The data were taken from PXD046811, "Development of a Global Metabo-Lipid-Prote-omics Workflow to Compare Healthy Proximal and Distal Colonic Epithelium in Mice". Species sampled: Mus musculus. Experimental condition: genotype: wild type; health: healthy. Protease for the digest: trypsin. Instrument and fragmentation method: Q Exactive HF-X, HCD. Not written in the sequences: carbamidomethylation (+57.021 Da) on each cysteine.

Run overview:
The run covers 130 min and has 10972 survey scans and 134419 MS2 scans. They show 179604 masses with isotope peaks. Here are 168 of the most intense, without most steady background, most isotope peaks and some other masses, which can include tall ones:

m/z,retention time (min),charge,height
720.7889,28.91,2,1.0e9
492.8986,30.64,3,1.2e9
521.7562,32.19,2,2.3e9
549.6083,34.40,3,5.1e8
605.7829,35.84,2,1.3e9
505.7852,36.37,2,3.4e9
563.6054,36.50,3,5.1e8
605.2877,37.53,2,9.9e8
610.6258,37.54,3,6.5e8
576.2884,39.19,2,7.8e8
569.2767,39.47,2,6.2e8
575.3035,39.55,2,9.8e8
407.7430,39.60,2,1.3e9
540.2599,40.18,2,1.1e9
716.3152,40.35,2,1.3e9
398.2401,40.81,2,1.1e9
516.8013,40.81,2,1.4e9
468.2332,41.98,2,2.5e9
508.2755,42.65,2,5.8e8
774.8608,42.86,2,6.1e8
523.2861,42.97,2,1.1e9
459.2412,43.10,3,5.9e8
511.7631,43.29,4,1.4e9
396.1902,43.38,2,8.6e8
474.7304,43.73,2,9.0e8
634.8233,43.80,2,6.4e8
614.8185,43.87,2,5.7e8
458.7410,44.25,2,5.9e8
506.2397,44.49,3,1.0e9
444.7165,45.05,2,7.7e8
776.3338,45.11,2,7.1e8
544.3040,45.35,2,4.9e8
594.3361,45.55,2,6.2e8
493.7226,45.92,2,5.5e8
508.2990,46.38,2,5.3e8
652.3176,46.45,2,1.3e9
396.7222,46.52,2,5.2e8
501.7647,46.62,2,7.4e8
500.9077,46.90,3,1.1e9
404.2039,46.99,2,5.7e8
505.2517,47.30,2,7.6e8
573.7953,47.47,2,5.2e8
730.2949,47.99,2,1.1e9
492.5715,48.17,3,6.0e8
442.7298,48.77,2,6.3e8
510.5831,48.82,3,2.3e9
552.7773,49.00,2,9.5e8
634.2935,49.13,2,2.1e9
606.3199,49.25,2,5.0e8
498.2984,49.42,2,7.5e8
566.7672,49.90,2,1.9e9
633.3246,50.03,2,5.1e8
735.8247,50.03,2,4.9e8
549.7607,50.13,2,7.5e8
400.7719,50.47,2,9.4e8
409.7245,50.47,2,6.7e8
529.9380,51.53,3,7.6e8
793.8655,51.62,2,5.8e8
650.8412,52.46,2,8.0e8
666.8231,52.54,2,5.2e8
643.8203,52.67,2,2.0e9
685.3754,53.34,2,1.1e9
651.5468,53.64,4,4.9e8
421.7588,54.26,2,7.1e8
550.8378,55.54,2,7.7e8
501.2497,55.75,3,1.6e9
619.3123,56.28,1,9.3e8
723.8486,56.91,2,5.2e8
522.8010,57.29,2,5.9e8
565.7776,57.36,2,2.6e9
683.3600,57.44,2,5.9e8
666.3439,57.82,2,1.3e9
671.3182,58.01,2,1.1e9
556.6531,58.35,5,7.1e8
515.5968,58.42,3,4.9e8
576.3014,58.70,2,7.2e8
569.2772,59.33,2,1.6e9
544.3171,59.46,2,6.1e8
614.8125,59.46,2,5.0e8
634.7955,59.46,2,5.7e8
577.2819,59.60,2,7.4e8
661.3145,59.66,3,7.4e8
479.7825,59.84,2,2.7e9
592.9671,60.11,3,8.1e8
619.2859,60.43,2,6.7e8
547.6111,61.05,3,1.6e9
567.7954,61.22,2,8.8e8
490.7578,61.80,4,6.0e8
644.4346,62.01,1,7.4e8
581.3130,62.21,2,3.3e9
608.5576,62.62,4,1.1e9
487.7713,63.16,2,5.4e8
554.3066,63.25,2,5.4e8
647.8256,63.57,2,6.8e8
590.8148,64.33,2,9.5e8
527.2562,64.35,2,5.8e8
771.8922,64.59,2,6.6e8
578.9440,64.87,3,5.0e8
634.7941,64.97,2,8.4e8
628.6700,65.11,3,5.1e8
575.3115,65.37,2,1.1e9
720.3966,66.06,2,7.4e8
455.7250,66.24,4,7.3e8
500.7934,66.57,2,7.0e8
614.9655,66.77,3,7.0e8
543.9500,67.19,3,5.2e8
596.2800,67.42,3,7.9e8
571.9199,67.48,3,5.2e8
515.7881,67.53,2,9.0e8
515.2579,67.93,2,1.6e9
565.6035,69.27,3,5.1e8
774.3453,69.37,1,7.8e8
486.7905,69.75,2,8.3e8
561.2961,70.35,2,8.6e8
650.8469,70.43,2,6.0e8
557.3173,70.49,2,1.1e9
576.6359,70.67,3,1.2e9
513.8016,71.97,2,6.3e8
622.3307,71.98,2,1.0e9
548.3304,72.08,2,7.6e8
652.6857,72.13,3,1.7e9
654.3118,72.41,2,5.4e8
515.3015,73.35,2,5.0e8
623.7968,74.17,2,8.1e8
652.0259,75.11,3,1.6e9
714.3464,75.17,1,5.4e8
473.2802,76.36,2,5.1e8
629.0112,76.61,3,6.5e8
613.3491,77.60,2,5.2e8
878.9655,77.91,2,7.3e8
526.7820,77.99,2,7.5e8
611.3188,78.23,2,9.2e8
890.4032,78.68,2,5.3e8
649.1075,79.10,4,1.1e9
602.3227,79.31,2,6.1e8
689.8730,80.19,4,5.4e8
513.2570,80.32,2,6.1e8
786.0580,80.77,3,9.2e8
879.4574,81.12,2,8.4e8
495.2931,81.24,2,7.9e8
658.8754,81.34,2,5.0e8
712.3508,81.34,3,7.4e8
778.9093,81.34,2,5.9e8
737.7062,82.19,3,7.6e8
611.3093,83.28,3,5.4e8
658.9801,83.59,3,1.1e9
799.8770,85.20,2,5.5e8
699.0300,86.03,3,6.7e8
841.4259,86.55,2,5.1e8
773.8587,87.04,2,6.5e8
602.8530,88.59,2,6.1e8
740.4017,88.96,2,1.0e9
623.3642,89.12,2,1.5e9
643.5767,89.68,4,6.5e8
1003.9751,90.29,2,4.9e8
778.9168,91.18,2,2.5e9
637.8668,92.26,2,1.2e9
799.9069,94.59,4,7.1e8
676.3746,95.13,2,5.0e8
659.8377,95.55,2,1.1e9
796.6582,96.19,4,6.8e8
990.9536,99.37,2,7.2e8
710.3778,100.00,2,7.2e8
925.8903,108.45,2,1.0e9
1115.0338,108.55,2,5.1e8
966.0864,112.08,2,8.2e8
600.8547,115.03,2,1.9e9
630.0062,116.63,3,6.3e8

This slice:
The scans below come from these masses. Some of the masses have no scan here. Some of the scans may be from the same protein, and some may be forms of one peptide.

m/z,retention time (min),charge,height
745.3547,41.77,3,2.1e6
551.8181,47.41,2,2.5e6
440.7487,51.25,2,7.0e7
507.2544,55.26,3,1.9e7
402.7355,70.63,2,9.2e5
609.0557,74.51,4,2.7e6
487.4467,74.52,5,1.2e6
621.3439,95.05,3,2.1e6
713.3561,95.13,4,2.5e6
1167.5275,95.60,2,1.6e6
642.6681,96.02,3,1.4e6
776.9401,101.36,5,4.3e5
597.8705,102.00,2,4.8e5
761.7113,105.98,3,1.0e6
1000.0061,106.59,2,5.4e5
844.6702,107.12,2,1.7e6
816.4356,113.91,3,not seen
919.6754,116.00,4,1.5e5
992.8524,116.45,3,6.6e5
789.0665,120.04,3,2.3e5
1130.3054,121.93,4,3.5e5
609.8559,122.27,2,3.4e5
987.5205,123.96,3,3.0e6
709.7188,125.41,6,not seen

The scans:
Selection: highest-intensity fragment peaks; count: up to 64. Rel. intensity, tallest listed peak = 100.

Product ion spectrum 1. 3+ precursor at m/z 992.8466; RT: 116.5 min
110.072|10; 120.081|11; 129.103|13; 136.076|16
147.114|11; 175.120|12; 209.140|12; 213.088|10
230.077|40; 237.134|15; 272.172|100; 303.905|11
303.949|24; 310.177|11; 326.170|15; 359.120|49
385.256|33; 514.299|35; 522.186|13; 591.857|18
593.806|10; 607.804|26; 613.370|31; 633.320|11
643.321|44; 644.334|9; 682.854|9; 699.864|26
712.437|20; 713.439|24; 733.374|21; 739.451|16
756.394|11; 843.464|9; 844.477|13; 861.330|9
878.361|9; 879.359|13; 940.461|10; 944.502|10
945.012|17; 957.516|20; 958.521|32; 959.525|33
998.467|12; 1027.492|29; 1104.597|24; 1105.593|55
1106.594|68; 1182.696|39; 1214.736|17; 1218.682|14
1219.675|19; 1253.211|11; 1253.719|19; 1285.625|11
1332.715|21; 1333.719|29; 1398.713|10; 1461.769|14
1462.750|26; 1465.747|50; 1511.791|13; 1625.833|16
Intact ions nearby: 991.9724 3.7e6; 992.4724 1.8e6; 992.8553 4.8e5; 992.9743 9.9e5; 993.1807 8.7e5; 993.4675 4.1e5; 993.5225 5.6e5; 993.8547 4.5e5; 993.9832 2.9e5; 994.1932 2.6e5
Rank 1: GLFHGAIM[Oxidation]QSGVALLPDLISDTSEVVYK
Probability correct: 90%
Not ruled out: nothing close
Protein: Pyrethroid hydrolase Ces2a (Ces2a, Q8QZR3)
Peak identities: 147.114 y1+ | 310.177 y2+ | 940.461 y8+ | 1027.492 y9+ | 1465.747 y13+ | 733.374 y13++ | 607.804 b12++ | 1285.625 b13+ | 643.321 b13++ | 1398.713 b14+ | 699.864 b14++ | 1511.791 b15+ | 756.394 b15++ | 129.103 y1-H2O+ | 326.170 int(LPD) | 110.072 imm(H) | 120.081 imm(F) | 136.076 imm(Y)
Likely co-fragmented peptide: NDEYENLFNMVVEIPR (2+), giving 175.120 y1+ | 230.077 b2+ | 272.172 y2+ | 359.120 b3+ | 385.256 y3+ | 514.299 y4+ | 522.186 b4+ | 613.370 y5+ | 712.437 y6+ | 957.516 y8+

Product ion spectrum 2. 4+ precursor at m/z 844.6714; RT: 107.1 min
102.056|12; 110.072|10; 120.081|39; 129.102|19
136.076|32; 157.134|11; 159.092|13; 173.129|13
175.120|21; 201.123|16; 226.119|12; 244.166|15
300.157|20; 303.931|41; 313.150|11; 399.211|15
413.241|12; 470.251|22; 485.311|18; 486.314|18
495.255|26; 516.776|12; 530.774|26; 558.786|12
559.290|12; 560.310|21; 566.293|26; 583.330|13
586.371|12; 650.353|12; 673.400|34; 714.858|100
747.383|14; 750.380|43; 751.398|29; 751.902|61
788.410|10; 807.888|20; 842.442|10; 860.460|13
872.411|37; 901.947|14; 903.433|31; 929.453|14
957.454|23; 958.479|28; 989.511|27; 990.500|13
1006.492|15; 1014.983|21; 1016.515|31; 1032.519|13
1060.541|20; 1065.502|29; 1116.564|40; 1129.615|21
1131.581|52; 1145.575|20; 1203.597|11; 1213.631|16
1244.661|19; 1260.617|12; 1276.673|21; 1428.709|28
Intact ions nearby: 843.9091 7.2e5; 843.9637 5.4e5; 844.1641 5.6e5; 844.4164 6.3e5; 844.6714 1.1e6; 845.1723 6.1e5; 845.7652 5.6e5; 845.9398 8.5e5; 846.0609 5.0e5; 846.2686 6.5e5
Rank 1: FREVAGSLEAALTDGLEDAPAGSPYCLLASHR picked at isotope +2
Probability correct: 99%
Not ruled out: nothing close
Protein: Conserved oligomeric Golgi complex subunit 2 (Cog2, Q921L5)
Peak identities: 175.120 y1+ | 399.211 y3+ | 470.251 y4+ | 583.330 y5+ | 1116.564 y9+ | 558.786 y9++ | 1203.597 y10+ | 1260.617 y11+ | 1428.709 y13+ | 714.858 y13++ | 750.380 y14++ | 807.888 y15++ | 872.411 y16++ | 957.454 y18++ | 1014.983 y19++ | 1065.502 y20++ | 747.383 b7+ | 860.460 b8+ | 989.511 b9+ | 495.255 b9++ | 1060.541 b10+ | 530.774 b10++ | 1131.581 b11+ | 566.293 b11++ | 1244.661 b12+ | 842.442 b8-H2O+ | 929.453 b18-NH3++ | 173.129 int(SL-CO) | 201.123 int(SL) | 226.119 int(PAG) | 300.157 int(EVA) | 313.150 int(PAGS) | 102.056 imm(E) | 110.072 imm(H) | 120.081 imm(F) | 136.076 imm(Y) | 559.290 y9++ isotope

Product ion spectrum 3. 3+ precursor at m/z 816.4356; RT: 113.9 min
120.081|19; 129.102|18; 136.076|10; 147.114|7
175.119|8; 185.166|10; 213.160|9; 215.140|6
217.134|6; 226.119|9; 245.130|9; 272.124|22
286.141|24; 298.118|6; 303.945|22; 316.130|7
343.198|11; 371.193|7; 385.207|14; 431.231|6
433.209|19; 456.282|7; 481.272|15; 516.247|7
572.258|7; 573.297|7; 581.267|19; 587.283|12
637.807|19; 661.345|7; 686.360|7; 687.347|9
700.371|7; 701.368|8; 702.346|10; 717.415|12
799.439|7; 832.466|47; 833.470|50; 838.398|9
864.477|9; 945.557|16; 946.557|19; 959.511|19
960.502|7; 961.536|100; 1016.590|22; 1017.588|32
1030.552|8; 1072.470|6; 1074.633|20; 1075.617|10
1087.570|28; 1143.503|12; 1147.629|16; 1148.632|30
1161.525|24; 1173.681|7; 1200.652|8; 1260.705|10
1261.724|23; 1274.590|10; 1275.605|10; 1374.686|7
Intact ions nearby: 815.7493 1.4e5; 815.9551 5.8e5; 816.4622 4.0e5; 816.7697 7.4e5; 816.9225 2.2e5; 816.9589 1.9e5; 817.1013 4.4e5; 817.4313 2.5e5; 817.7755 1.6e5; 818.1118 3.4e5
Rank 1: EWVDKYDPGALVIPFSGALELK
Probability correct: 90%
Not ruled out: nothing close
Protein: Obg-like ATPase 1 (Ola1, Q9CZ30)
Peak identities: 147.114 y1+ | 717.415 y7+ | 864.477 y8+ | 961.536 y9+ | 481.272 y9++ | 1074.633 y10+ | 1173.681 y11+ | 316.130 b2+ | 1161.525 b10+ | 581.267 b10++ | 1274.590 b11+ | 637.807 b11++ | 687.347 b12++ | 129.102 y1-H2O+ | 298.118 b2-H2O+ | 1072.470 b9-H2O+ | 1143.503 b10-H2O+ | 572.258 b10-H2O++ | 226.119 int(PGA) | 343.198 int(VDK) | 371.193 int(GALE) | 120.081 imm(F) | 136.076 imm(Y) | 1275.605 b11+ isotope

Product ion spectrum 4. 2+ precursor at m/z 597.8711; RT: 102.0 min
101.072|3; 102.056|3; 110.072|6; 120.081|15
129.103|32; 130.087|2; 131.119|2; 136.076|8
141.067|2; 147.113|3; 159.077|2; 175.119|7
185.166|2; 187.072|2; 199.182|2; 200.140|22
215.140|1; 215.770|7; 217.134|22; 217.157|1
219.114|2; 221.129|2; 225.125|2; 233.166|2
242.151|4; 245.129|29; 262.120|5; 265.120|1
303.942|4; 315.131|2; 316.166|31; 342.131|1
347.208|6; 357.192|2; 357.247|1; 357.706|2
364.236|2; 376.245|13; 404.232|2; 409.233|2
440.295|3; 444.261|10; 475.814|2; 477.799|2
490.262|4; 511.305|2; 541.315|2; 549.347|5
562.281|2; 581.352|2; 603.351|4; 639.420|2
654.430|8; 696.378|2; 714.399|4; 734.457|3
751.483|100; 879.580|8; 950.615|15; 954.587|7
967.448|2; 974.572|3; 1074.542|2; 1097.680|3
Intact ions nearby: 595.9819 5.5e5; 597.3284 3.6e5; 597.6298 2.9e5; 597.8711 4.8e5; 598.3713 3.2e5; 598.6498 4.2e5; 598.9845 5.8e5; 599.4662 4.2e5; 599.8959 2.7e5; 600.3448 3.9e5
Rank 1: PFAKPPVGLLR
Probability correct: 99%
Not ruled out: nothing close
Protein: Pyrethroid hydrolase Ces2a (Ces2a, Q8QZR3)
Peak identities: 175.119 y1+ | 654.430 y6+ | 751.483 y7+ | 376.245 y7++ | 879.580 y8+ | 440.295 y8++ | 950.615 y9+ | 475.814 y9++ | 1097.680 y10+ | 549.347 y10++ | 245.129 b2+ | 316.166 b3+ | 444.261 b4+ | 541.315 b5+ | 734.457 y7-NH3+ | 217.134 a2+ | 200.140 int(AK) | 219.114 int(FA) | 347.208 int(FAK) | 120.081 imm(F)

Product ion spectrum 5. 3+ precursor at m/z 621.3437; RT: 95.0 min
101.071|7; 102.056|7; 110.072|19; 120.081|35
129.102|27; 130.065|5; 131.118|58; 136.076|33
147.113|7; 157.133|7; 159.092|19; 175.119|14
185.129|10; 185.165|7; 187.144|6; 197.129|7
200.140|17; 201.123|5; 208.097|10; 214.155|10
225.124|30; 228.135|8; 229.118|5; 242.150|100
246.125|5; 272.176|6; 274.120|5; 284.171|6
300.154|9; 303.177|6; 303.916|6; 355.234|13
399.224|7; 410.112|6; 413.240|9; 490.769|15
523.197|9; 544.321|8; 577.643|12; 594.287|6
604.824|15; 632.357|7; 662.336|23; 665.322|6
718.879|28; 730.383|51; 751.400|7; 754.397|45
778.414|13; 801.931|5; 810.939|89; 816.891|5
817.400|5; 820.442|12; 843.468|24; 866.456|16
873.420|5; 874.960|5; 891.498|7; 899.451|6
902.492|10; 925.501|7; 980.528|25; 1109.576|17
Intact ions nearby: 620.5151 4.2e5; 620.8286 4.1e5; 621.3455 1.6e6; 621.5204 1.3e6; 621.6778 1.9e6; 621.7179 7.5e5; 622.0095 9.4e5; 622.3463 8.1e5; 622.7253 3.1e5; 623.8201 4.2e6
Rank 1: LQLALDVEHLGEQIQR
Probability correct: 99%
Not ruled out: nothing close
Protein: Conserved oligomeric Golgi complex subunit 2 (Cog2, Q921L5)
Peak identities: 175.119 y1+ | 303.177 y2+ | 544.321 y4+ | 730.383 y6+ | 843.468 y7+ | 980.528 y8+ | 490.769 y8++ | 1109.576 y9+ | 604.824 y10++ | 662.336 y11++ | 718.879 y12++ | 754.397 y13++ | 810.939 y14++ | 242.150 b2+ | 355.234 b3+ | 801.931 y14-H2O++ | 866.456 y15-NH3++ | 225.124 b2-NH3+ | 214.155 a2+ | 157.133 int(LA-CO) | 185.129 int(LA) | 201.123 int(LD-CO) | 229.118 int(LD) | 300.154 int(ALD) | 399.224 int(ALDV) | 413.240 int(LALD) | 101.071 imm(Q) | 102.056 imm(E) | 110.072 imm(H)

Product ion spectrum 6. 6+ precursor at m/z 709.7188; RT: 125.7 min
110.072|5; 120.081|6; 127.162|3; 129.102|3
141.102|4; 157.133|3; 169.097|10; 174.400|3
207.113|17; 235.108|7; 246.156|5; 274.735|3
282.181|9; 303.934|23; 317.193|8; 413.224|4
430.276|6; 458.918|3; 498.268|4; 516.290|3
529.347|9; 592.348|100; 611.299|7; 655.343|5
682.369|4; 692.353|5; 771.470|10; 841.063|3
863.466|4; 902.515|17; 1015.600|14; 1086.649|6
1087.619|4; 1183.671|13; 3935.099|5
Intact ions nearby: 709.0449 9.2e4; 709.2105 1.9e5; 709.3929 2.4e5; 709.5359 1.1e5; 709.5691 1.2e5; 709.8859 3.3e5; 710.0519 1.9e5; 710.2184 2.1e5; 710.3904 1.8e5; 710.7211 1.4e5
Rank 1: LQLALDVEHLGEQIQRM[Oxidation]GLQTSDIKSFPALMELVLAAR picked at isotope +3
Probability correct: 45%
Not ruled out: anything else (confidence 55%)
Protein: Conserved oligomeric Golgi complex subunit 2 (Cog2, Q921L5), if the peptide is right
Peak identities: 246.156 y2+ | 317.193 y3+ | 430.276 y4+ | 529.347 y5+ | 771.470 y7+ | 902.515 y8+ | 1015.600 y9+ | 1086.649 y10+ | 592.348 y11++ | 141.102 int(PA-CO) | 169.097 int(PA) | 207.113 int(SF-CO) | 235.108 int(SF) | 282.181 int(PAL) | 413.224 int(PALM) | 110.072 imm(H) | 120.081 imm(F)

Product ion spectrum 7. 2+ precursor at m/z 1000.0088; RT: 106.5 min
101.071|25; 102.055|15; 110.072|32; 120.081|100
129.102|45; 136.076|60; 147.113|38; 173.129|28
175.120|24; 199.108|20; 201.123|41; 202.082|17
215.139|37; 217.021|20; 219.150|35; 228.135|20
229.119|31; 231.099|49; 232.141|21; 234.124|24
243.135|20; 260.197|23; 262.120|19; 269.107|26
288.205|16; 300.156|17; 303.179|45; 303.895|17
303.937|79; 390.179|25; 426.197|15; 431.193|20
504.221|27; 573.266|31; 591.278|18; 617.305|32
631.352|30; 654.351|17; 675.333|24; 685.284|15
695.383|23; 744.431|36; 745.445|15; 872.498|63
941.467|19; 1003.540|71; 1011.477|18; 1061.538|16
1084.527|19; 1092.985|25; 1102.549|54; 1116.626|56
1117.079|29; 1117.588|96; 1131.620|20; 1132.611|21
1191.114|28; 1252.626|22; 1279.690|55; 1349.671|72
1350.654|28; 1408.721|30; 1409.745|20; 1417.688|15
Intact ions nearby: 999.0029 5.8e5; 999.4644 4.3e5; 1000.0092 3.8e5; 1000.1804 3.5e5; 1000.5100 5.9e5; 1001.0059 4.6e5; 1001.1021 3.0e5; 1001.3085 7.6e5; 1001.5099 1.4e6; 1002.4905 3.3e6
Rank 1: EISNFEYLMQLNTIAGR
Probability correct: 90%
Not ruled out: nothing close
Protein: Neurobeachin-like protein 2 (Nbeal2, Q6ZQA0)
Peak identities: 175.120 y1+ | 232.141 y2+ | 303.179 y3+ | 631.352 y6+ | 744.431 y7+ | 872.498 y8+ | 1003.540 y9+ | 1116.626 y10+ | 1279.690 y11+ | 1408.721 y12+ | 243.135 b2+ | 591.278 b5+ | 426.197 b4-H2O+ | 573.266 b5-H2O+ | 1350.654 b11-H2O+ | 102.055 a1+ | 215.139 a2+ | 101.071 imm(Q) | 120.081 imm(F) | 136.076 imm(Y)

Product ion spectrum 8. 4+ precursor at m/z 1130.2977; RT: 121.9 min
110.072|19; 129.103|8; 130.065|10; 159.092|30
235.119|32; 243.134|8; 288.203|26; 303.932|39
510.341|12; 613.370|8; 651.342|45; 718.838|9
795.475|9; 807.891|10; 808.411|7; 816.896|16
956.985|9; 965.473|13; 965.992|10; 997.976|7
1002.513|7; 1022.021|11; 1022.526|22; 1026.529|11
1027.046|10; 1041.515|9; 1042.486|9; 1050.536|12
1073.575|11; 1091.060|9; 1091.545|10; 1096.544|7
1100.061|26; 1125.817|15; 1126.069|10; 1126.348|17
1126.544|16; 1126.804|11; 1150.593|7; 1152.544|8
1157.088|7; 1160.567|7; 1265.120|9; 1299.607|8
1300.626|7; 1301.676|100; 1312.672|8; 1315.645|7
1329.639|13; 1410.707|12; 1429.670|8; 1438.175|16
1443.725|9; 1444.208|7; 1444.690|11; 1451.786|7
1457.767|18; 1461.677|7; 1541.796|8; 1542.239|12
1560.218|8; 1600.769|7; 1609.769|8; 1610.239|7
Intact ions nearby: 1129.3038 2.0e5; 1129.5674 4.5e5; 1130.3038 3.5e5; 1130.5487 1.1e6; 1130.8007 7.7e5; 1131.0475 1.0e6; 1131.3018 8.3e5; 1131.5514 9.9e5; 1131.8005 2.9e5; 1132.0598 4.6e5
Rank 1: HPQELLTSMDFHPVPSIIGVNTDECGWGVPMFMGLDHIIK
Probability correct: 90%
Not ruled out: nothing close
Protein: Pyrethroid hydrolase Ces2a (Ces2a, Q8QZR3)
Peak identities: 510.341 y4+ | 795.475 y7+ | 1073.575 y9+ | 1301.676 y11+ | 651.342 y11++ | 1457.767 y13+ | 235.119 b2+ | 1152.544 b10+ | 1299.607 b11+ | 718.838 b12++ | 816.896 b14++ | 965.473 b17++ | 1022.021 b18++ | 1050.536 b19++ | 1100.061 b20++ | 1157.088 b21++ | 1265.120 b23++ | 1329.639 b24++ | 1438.175 b26++ | 129.103 y1-H2O+ | 807.891 b14-H2O++ | 1091.060 b20-H2O++ | 1091.545 b20-NH3++ | 1429.670 b26-NH3++ | 243.134 int(EL) | 110.072 imm(H) | 159.092 imm(W) | 1022.526 b18++ isotope

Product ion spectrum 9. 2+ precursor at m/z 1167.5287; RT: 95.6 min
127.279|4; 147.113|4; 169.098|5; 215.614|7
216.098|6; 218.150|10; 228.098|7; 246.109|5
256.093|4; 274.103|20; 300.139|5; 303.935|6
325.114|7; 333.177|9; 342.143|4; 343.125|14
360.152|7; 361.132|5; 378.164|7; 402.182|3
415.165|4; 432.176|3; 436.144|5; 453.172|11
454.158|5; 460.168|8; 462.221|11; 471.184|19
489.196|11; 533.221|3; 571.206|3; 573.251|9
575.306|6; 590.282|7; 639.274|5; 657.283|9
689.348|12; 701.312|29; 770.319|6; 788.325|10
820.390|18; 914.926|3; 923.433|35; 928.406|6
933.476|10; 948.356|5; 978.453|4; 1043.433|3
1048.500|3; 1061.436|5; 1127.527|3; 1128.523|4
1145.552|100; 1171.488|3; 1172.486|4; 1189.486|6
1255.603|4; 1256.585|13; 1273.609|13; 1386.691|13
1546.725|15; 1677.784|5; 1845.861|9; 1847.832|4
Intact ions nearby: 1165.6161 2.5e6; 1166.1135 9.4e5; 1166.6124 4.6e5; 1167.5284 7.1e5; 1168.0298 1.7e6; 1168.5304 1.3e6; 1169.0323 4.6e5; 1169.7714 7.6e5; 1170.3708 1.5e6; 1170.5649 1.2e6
Rank 1: DGTSQPAMCLQPDIMNLEDAK
Probability correct: 99%
Not ruled out: nothing close
Protein: Pyrethroid hydrolase Ces2a (Ces2a, Q8QZR3)
Peak identities: 147.113 y1+ | 218.150 y2+ | 333.177 y3+ | 462.221 y4+ | 575.306 y5+ | 689.348 y6+ | 820.390 y7+ | 933.476 y8+ | 1048.500 y9+ | 1145.552 y10+ | 1273.609 y11+ | 1386.691 y12+ | 1546.725 y13+ | 1677.784 y14+ | 1845.861 y16+ | 923.433 y16++ | 274.103 b3+ | 361.132 b4+ | 489.196 b5+ | 657.283 b7+ | 788.325 b8+ | 948.356 b9+ | 1061.436 b10+ | 1189.486 b11+ | 1127.527 y10-H2O+ | 1128.523 y10-NH3+ | 1255.603 y11-H2O+ | 1256.585 y11-NH3+ | 914.926 y16-NH3++ | 978.453 y17-H2O++ | 256.093 b3-H2O+ | 343.125 b4-H2O+ | 471.184 b5-H2O+ | 639.274 b7-H2O+ | 770.319 b8-H2O+ | 1043.433 b10-H2O+ | 1171.488 b11-H2O+ | 1172.486 b11-NH3+ | 246.109 a3+ | 169.098 int(PA) | 216.098 int(SQ) | 300.139 int(PAM) | 402.182 int(CLQ) | 460.168 int(PAMC) | 533.221 int(MCLQ) | 573.251 int(PAMCL) | 701.312 int(PAMCLQ)

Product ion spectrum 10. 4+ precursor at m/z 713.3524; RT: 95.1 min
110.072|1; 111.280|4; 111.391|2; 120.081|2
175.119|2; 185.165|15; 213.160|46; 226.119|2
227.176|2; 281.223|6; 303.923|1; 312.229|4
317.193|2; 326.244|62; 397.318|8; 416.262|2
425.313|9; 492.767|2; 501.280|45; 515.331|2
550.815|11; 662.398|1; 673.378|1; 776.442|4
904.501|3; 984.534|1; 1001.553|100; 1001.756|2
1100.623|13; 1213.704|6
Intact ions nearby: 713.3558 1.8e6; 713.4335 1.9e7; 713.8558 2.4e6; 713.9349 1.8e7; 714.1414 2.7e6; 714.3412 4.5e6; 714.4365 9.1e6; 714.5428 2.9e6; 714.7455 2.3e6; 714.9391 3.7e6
Rank 1: GAHNGQGLGNAFLSHISACDGIFHLTR
Probability correct: 60%
Not ruled out: anything else (confidence 40%)
Protein: Obg-like ATPase 1 (Ola1, Q9CZ30), if the peptide is right
Peak identities: 175.119 y1+ | 673.378 y5+ | 110.072 imm(H) | 120.081 imm(F)

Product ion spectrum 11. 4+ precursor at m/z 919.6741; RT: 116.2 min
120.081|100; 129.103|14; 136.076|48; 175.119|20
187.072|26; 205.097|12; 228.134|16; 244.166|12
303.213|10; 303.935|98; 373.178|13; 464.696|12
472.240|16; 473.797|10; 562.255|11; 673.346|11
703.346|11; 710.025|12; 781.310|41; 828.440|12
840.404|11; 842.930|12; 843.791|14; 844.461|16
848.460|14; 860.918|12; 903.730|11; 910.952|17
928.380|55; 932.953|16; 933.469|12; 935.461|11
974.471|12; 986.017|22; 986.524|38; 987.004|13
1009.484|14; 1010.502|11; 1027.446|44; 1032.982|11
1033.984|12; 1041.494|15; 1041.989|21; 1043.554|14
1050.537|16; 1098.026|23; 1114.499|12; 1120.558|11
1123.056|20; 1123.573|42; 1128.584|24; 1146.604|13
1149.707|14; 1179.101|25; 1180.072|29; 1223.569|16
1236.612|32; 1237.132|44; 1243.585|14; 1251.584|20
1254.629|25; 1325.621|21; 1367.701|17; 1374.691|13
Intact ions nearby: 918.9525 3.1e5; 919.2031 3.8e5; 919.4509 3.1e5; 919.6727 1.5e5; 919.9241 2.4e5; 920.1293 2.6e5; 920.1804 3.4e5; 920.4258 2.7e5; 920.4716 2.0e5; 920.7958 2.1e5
Rank 1: ADHGDDVAFVFGSYLW[Dioxidation]DM[Oxidation]NLDLTEEEELLKR
Probability correct: 35%
Not ruled out: anything else (confidence 65%)
Protein: Pyrethroid hydrolase Ces2a (Ces2a, Q8QZR3), if the peptide is right
Peak identities: 175.119 y1+ | 303.213 y2+ | 1146.604 y9+ | 1374.691 y11+ | 1041.494 y16++ | 1098.026 y17++ | 1251.584 y20++ | 187.072 b2+ | 781.310 b8+ | 928.380 b9+ | 464.696 b9++ | 1027.446 b10+ | 1128.584 y9-H2O+ | 1009.484 y16-CH4SO++ | 1032.982 y16-NH3++ | 120.081 imm(F) | 136.076 imm(Y) | 1041.989 y16++ isotope

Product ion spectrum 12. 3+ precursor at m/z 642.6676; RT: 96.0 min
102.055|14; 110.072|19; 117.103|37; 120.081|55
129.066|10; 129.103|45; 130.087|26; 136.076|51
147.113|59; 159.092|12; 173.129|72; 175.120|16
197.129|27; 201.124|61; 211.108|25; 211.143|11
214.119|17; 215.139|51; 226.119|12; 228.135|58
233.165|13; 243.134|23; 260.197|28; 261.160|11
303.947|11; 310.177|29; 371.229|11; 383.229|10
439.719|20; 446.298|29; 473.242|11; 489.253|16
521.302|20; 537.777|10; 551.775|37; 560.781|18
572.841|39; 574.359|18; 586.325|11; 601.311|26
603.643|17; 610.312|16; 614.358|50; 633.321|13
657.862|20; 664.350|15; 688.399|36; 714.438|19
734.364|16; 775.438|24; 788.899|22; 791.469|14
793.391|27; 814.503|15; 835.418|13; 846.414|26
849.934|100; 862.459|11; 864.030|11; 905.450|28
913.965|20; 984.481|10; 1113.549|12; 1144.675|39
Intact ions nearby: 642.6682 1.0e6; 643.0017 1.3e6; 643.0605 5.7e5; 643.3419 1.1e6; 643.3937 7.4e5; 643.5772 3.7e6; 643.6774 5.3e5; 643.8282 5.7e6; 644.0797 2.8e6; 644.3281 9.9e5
Rank 1: VQLEELRDDLELYYK
Probability correct: 99%
Not ruled out: nothing close
Protein: Conserved oligomeric Golgi complex subunit 2 (Cog2, Q921L5)
Peak identities: 147.113 y1+ | 310.177 y2+ | 473.242 y3+ | 586.325 y4+ | 664.350 y10++ | 793.391 y12++ | 849.934 y13++ | 913.965 y14++ | 228.135 b2+ | 129.103 y1-H2O+ | 130.087 y1-NH3+ | 905.450 y14-NH3++ | 211.108 b2-NH3+ | 102.055 imm(E) | 136.076 imm(Y)
Likely co-fragmented peptide: EIVNVGHSFHVIFDDSSNQSVLK (4+), giving 243.134 b2+ | 260.197 y2+ | 446.298 y4+ | 574.359 y5+ | 688.399 y6+ | 775.438 y7+ | 862.459 y8+

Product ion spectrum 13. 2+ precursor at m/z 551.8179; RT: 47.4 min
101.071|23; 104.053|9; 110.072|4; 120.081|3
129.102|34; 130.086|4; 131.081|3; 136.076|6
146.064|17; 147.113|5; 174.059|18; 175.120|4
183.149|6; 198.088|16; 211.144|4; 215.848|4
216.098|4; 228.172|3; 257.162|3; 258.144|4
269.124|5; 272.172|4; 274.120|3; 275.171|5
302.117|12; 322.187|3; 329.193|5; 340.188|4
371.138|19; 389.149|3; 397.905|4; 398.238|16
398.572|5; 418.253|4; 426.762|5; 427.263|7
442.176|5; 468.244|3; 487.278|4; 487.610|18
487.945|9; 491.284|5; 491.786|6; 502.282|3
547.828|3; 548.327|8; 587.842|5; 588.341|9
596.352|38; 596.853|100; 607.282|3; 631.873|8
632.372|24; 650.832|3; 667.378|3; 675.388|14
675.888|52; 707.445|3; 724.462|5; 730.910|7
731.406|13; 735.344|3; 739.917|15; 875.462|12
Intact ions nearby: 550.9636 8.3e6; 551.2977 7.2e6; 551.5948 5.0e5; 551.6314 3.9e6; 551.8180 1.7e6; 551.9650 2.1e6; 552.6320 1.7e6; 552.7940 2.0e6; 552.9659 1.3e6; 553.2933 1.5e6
Rank 1: VKSWVIDQK
Probability correct: 90%
Not ruled out: nothing close
Protein: Obg-like ATPase 1 (Ola1, Q9CZ30)
Peak identities: 147.113 y1+ | 275.171 y2+ | 875.462 y7+ | 502.282 y8++ | 228.172 b2+ | 129.102 y1-H2O+ | 130.086 y1-NH3+ | 257.162 y2-H2O+ | 258.144 y2-NH3+ | 211.144 b2-NH3+ | 101.071 imm(Q)

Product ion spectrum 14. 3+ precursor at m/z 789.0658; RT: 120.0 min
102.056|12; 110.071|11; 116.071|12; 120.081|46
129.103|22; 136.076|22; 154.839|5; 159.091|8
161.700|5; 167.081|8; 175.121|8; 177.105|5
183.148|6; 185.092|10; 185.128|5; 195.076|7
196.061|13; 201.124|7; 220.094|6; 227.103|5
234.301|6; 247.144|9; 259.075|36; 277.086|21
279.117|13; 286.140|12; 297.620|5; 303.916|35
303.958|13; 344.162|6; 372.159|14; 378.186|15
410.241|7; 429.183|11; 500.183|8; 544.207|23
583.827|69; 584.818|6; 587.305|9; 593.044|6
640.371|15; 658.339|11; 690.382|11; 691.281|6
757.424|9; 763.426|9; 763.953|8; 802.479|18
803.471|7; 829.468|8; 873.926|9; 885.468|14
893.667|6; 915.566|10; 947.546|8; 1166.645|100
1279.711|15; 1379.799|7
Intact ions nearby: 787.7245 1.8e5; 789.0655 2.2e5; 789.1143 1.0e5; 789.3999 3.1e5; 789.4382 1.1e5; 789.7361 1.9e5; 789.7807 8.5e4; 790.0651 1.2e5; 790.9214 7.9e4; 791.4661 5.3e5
Rank 1: EM[Oxidation]LGDFMFVIPALQVAHFQR
Probability correct: 90%
Not ruled out: nothing close
Protein: Pyrethroid hydrolase Ces2a (Ces2a, Q8QZR3)
Peak identities: 175.121 y1+ | 587.305 y4+ | 658.339 y5+ | 757.424 y6+ | 885.468 y7+ | 1166.645 y10+ | 583.827 y10++ | 1279.711 y11+ | 640.371 y11++ | 763.426 y13++ | 277.086 b2+ | 259.075 b2-H2O+ | 372.159 b3-H2O+ | 429.183 b4-H2O+ | 544.207 b5-H2O+ | 691.281 b6-H2O+ | 102.056 a1+ | 185.128 int(AL) | 247.144 int(FV) | 279.117 int(FM) | 286.140 int(LGD) | 378.186 int(MFV) | 410.241 int(PALQ) | 110.071 imm(H) | 120.081 imm(F)

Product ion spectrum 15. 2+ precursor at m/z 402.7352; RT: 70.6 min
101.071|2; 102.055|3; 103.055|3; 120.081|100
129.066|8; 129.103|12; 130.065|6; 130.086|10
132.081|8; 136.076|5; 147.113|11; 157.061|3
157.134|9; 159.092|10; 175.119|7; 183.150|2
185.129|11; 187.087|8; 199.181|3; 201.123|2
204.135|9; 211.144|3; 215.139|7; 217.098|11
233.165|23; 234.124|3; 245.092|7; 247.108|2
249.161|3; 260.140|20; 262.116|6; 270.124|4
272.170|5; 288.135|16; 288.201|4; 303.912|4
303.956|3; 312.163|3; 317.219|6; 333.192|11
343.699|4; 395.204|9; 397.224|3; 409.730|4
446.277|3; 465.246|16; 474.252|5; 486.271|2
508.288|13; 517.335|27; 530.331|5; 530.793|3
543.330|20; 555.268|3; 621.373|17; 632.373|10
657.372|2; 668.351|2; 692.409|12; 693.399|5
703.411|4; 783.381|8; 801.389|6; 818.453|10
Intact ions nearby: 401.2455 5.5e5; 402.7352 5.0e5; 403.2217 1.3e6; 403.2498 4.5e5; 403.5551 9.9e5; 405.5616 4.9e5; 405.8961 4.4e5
Rank 1: TWISLGK
Probability correct: 95%
Not ruled out: nothing close
Protein: Conserved oligomeric Golgi complex subunit 2 (Cog2, Q921L5)
Peak identities: 147.113 y1+ | 204.135 y2+ | 317.219 y3+ | 517.335 y5+ | 703.411 y6+ | 288.135 b2+ | 129.103 y1-H2O+ | 130.086 y1-NH3+ | 343.699 y6-NH3++ | 270.124 b2-H2O+ | 260.140 a2+ | 159.092 imm(W)

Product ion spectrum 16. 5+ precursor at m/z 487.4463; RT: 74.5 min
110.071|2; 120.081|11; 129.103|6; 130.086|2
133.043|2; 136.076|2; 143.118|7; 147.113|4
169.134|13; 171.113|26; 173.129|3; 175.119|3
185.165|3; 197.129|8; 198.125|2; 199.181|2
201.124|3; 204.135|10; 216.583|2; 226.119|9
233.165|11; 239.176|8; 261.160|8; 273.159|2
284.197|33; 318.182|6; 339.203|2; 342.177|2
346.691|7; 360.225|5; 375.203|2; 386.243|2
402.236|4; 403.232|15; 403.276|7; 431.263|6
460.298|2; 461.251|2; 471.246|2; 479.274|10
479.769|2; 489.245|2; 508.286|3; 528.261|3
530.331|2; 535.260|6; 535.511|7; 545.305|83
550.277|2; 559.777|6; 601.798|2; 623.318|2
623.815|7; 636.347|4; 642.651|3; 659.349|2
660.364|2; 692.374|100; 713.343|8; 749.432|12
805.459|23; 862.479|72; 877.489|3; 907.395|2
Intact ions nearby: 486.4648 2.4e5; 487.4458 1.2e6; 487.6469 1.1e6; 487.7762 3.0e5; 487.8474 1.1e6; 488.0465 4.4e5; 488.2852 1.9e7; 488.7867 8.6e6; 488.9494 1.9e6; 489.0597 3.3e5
Rank 1: VPVPDERFDFLCQYHKPASK
Probability correct: 90%
Not ruled out: nothing close
Protein: Obg-like ATPase 1 (Ola1, Q9CZ30)
Peak identities: 147.113 y1+ | 402.236 y4+ | 530.331 y5+ | 559.777 y9++ | 642.651 y15+++ | 713.343 y17+++ | 197.129 b2+ | 528.261 b9++ | 601.798 b10++ | 129.103 y1-H2O+ | 130.086 y1-NH3+ | 471.246 y8-NH3++ | 169.134 a2+ | 110.071 imm(H) | 120.081 imm(F) | 133.043 imm(C(cam)) | 136.076 imm(Y)

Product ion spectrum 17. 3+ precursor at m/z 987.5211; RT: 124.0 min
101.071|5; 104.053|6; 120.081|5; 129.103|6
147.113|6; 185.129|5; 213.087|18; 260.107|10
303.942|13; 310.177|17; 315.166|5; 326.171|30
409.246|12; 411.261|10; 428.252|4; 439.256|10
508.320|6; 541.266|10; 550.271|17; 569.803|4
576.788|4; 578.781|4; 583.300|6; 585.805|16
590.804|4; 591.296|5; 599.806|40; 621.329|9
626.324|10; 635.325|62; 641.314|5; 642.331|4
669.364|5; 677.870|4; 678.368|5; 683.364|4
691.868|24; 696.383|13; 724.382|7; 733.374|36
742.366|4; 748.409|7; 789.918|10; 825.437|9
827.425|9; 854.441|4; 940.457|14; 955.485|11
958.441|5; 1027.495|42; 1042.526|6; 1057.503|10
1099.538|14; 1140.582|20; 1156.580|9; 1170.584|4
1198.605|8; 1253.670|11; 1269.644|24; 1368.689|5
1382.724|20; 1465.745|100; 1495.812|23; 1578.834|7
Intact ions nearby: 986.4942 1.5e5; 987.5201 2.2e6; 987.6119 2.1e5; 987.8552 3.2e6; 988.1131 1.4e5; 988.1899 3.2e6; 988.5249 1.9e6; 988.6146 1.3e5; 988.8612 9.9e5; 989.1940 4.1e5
Against scan 1, this peptide measures about 15.98 Da lighter. Shared peaks include scan 1's y1+, y2+, y8+, y9+, y13+ and y13++. Shifted by that mass, divided by the ion's charge: that scan's b12++ to 599.806, b13+ to 1269.644, b13++ to 635.325, b14+ to 1382.724, b14++ to 691.868.
Rank 1: GLFHGAIMQSGVALLPDLISDTSEVVYK
Probability correct: 99%
Not ruled out: nothing close
Protein: Pyrethroid hydrolase Ces2a (Ces2a, Q8QZR3)
Peak identities: 147.113 y1+ | 310.177 y2+ | 409.246 y3+ | 724.382 y6+ | 825.437 y7+ | 940.457 y8+ | 1027.495 y9+ | 1140.582 y10+ | 1253.670 y11+ | 1368.689 y12+ | 1465.745 y13+ | 733.374 y13++ | 1578.834 y14+ | 789.918 y14++ | 583.300 b6+ | 696.383 b7+ | 827.425 b8+ | 955.485 b9+ | 1099.538 b11+ | 550.271 b11++ | 1198.605 b12+ | 599.806 b12++ | 1269.644 b13+ | 635.325 b13++ | 1382.724 b14+ | 691.868 b14++ | 1495.812 b15+ | 748.409 b15++ | 129.103 y1-H2O+ | 678.368 b7-H2O+ | 541.266 b11-H2O++ | 590.804 b12-H2O++ | 591.296 b12-NH3++ | 626.324 b13-H2O++ | 185.129 int(AI) | 213.087 int(PD) | 260.107 int(MQ) | 315.166 int(SGVA) | 326.171 int(LPD) | 439.256 int(LLPD) | 641.314 int(PDLISD) | 101.071 imm(Q) | 104.053 imm(M) | 120.081 imm(F)

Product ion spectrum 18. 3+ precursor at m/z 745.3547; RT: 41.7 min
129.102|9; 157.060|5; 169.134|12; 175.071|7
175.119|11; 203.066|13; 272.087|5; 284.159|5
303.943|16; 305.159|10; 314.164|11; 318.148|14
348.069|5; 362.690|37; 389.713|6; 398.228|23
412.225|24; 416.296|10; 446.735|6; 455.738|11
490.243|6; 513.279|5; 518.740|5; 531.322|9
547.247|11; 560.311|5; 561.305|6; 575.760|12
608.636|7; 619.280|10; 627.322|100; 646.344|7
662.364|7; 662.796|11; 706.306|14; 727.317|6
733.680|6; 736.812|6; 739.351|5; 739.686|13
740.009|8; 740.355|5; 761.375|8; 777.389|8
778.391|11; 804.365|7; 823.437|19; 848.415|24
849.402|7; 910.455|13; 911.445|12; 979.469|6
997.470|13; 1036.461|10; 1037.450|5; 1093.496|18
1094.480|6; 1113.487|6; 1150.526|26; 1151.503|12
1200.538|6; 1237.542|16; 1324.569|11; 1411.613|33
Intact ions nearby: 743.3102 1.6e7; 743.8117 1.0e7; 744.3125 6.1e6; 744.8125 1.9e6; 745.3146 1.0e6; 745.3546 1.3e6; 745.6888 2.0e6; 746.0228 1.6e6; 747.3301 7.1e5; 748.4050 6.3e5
Rank 1: RSPATNPVSSSGGGMSDDDKIR
Probability correct: 99%
Not ruled out: nothing close
Protein: Conserved oligomeric Golgi complex subunit 2 (Cog2, Q921L5)
Peak identities: 175.119 y1+ | 416.296 y3+ | 531.322 y4+ | 646.344 y5+ | 761.375 y6+ | 848.415 y7+ | 979.469 y8+ | 1036.461 y9+ | 518.740 y9++ | 1093.496 y10+ | 547.247 y10++ | 1150.526 y11+ | 575.760 y11++ | 1237.542 y12+ | 619.280 y12++ | 1324.569 y13+ | 662.796 y13++ | 1411.613 y14+ | 706.306 y14++ | 804.365 y16++ | 412.225 b4+ | 513.279 b5+ | 627.322 b6+ | 314.164 b6++ | 362.690 b7++ | 823.437 b8+ | 455.738 b9++ | 305.159 b6-H2O++ | 446.735 b9-H2O++ | 490.243 b10-H2O++ | 739.351 precursor-H2O+++ | 739.686 precursor-NH3+++ | 157.060 int(SS-H2O) | 175.071 int(SS) | 203.066 int(SD) | 284.159 int(PVS)

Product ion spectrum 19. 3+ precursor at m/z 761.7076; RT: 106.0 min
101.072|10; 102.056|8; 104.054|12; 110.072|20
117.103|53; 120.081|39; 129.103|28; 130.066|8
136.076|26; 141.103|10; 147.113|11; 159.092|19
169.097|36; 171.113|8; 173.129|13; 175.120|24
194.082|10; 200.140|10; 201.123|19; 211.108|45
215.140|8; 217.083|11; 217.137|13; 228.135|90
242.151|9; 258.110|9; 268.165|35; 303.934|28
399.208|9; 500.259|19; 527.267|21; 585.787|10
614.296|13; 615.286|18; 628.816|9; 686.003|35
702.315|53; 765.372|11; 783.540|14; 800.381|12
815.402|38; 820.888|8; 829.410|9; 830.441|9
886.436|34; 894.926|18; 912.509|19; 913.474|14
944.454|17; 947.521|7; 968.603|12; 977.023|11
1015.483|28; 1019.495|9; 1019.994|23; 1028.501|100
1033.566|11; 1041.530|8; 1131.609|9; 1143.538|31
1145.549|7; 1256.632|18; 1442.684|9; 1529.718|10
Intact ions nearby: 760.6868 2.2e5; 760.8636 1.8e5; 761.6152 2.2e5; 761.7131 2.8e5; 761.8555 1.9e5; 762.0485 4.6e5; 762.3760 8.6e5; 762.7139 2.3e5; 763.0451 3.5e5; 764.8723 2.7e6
Rank 1: VQPAVMQSWLQEALSDSTHR
Probability correct: 90%
Not ruled out: nothing close
Protein: Conserved oligomeric Golgi complex subunit 2 (Cog2, Q921L5)
Peak identities: 175.120 y1+ | 500.259 y4+ | 615.286 y5+ | 702.315 y6+ | 815.402 y7+ | 886.436 y8+ | 1015.483 y9+ | 1143.538 y10+ | 1256.632 y11+ | 628.816 y11++ | 1529.718 y13+ | 765.372 y13++ | 829.410 y14++ | 894.926 y15++ | 944.454 y16++ | 1028.501 y18++ | 686.003 y18+++ | 228.135 b2+ | 820.888 y14-NH3++ | 1019.495 y18-H2O++ | 1019.994 y18-NH3++ | 211.108 b2-NH3+ | 200.140 a2+ | 141.103 int(PA-CO) | 169.097 int(PA) | 171.113 int(AV) | 173.129 int(LS-CO) | 201.123 int(LS) | 242.151 int(LQ) | 258.110 int(QE) | 268.165 int(PAV) | 399.208 int(PAVM) | 527.267 int(PAVMQ) | 614.296 int(PAVMQS) | 101.072 imm(Q) | 102.056 imm(E) | 104.054 imm(M) | 110.072 imm(H) | 159.092 imm(W)

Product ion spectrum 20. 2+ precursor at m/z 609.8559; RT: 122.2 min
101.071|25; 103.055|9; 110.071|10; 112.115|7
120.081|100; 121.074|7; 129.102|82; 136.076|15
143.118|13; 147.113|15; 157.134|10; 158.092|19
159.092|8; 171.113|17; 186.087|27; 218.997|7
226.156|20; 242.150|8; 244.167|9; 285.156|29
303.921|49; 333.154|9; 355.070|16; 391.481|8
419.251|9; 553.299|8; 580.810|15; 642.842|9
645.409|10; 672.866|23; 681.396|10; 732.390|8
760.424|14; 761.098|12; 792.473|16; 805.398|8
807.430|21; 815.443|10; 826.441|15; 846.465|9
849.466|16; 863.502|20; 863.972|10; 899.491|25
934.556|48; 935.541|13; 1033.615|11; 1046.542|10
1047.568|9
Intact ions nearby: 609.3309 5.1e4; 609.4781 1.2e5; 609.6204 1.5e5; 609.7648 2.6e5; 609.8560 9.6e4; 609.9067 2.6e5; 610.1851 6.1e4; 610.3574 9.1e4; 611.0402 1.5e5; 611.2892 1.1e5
Rank 1: NAVAAFLLMLR
Probability correct: 99%
Not ruled out: nothing close
Protein: Neurobeachin-like protein 2 (Nbeal2, Q6ZQA0)
Peak identities: 419.251 y3+ | 645.409 y5+ | 792.473 y6+ | 863.502 y7+ | 934.556 y8+ | 1033.615 y9+ | 186.087 b2+ | 285.156 b3+ | 158.092 a2+ | 242.150 int(AVA) | 120.081 imm(F)

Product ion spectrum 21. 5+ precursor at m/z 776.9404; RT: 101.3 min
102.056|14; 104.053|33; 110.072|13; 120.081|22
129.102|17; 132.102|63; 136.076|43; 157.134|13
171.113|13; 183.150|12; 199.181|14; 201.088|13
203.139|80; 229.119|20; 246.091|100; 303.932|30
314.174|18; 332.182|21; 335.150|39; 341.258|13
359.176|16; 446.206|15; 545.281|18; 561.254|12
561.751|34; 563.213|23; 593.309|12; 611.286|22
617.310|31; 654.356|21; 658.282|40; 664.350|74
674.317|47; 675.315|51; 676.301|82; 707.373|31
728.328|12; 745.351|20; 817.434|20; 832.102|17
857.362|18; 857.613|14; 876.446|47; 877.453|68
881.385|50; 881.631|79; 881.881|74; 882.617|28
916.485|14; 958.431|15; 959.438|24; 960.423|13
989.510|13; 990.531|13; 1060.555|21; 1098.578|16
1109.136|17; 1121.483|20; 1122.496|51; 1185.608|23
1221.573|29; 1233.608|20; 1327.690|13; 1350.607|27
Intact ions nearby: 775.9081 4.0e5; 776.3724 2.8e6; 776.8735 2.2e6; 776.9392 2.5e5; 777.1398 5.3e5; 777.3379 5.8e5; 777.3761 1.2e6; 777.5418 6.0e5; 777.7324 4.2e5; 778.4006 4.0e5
Rank 1: MNLPTGPDTLCFDKDEFMKEDFDVDHFVSDCR
Probability correct: 60%
Not ruled out: anything else (confidence 40%)
Protein: Conserved oligomeric Golgi complex subunit 2 (Cog2, Q921L5), if the peptide is right
Peak identities: 335.150 y2+ | 246.091 b2+ | 359.176 b3+ | 102.056 imm(E) | 104.053 imm(M) | 110.072 imm(H) | 120.081 imm(F)

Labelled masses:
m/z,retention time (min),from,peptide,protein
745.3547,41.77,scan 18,RSPATNPVSSSGGGMSDDDKIR,Cog2
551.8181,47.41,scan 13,VKSWVIDQK,Ola1
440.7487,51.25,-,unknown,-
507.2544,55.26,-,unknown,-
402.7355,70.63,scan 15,TWISLGK,Cog2
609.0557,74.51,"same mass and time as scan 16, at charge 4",VPVPDERFDFLCQYHKPASK,Ola1
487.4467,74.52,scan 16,VPVPDERFDFLCQYHKPASK,Ola1
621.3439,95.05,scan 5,LQLALDVEHLGEQIQR,Cog2
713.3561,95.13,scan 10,GAHNGQGLGNAFLSHISACDGIFHLTR (uncertain),"Ola1, if the peptide is right"
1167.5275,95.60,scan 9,DGTSQPAMCLQPDIMNLEDAK,Ces2a
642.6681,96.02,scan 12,VQLEELRDDLELYYK,Cog2
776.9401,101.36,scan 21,MNLPTGPDTLCFDKDEFMKEDFDVDHFVSDCR (uncertain),"Cog2, if the peptide is right"
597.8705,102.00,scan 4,PFAKPPVGLLR,Ces2a
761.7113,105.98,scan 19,VQPAVMQSWLQEALSDSTHR,Cog2
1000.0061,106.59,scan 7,EISNFEYLMQLNTIAGR,Nbeal2
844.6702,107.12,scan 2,FREVAGSLEAALTDGLEDAPAGSPYCLLASHR picked at isotope +2,Cog2
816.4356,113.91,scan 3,EWVDKYDPGALVIPFSGALELK,Ola1
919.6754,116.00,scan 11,ADHGDDVAFVFGSYLW[Dioxidation]DM[Oxidation]NLDLTEEEELLKR (only a guess),"Ces2a, if the peptide is right"
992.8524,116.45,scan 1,GLFHGAIM[Oxidation]QSGVALLPDLISDTSEVVYK,Ces2a
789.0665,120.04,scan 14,EM[Oxidation]LGDFMFVIPALQVAHFQR,Ces2a
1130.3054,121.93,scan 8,HPQELLTSMDFHPVPSIIGVNTDECGWGVPMFMGLDHIIK,Ces2a
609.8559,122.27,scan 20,NAVAAFLLMLR,Nbeal2
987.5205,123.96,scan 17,GLFHGAIMQSGVALLPDLISDTSEVVYK,Ces2a
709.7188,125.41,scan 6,LQLALDVEHLGEQIQRM[Oxidation]GLQTSDIKSFPALMELVLAAR picked at isotope +3 (only a guess),"Cog2, if the peptide is right"

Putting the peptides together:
- Scans 1, 4, 8, 9, 14 and 17: 5 peptides of Pyrethroid hydrolase Ces2a (Ces2a, Q8QZR3). These scans cover residues 62-72, 87-107, 244-271, 321-360 and 408-427 of its 558 residues. Scan 11 may belong here too.
- Scans 2, 5, 12, 15, 18 and 19: 6 peptides of Conserved oligomeric Golgi complex subunit 2 (Cog2, Q921L5). These scans cover residues 40-54, 390-428, 618-637 and 664-701 of its 731 residues. Scans 6 and 21 may belong here too.
- Scans 3, 13 and 16: 3 peptides of Obg-like ATPase 1 (Ola1, Q9CZ30). These scans cover residues 64-83, 189-197 and 249-270 of its 396 residues. Scan 10 may belong here too.
- Scans 7 and 20: 2 peptides of Neurobeachin-like protein 2 (Nbeal2, Q6ZQA0). These scans cover residues 947-957 and 2060-2076 of its 2742 residues.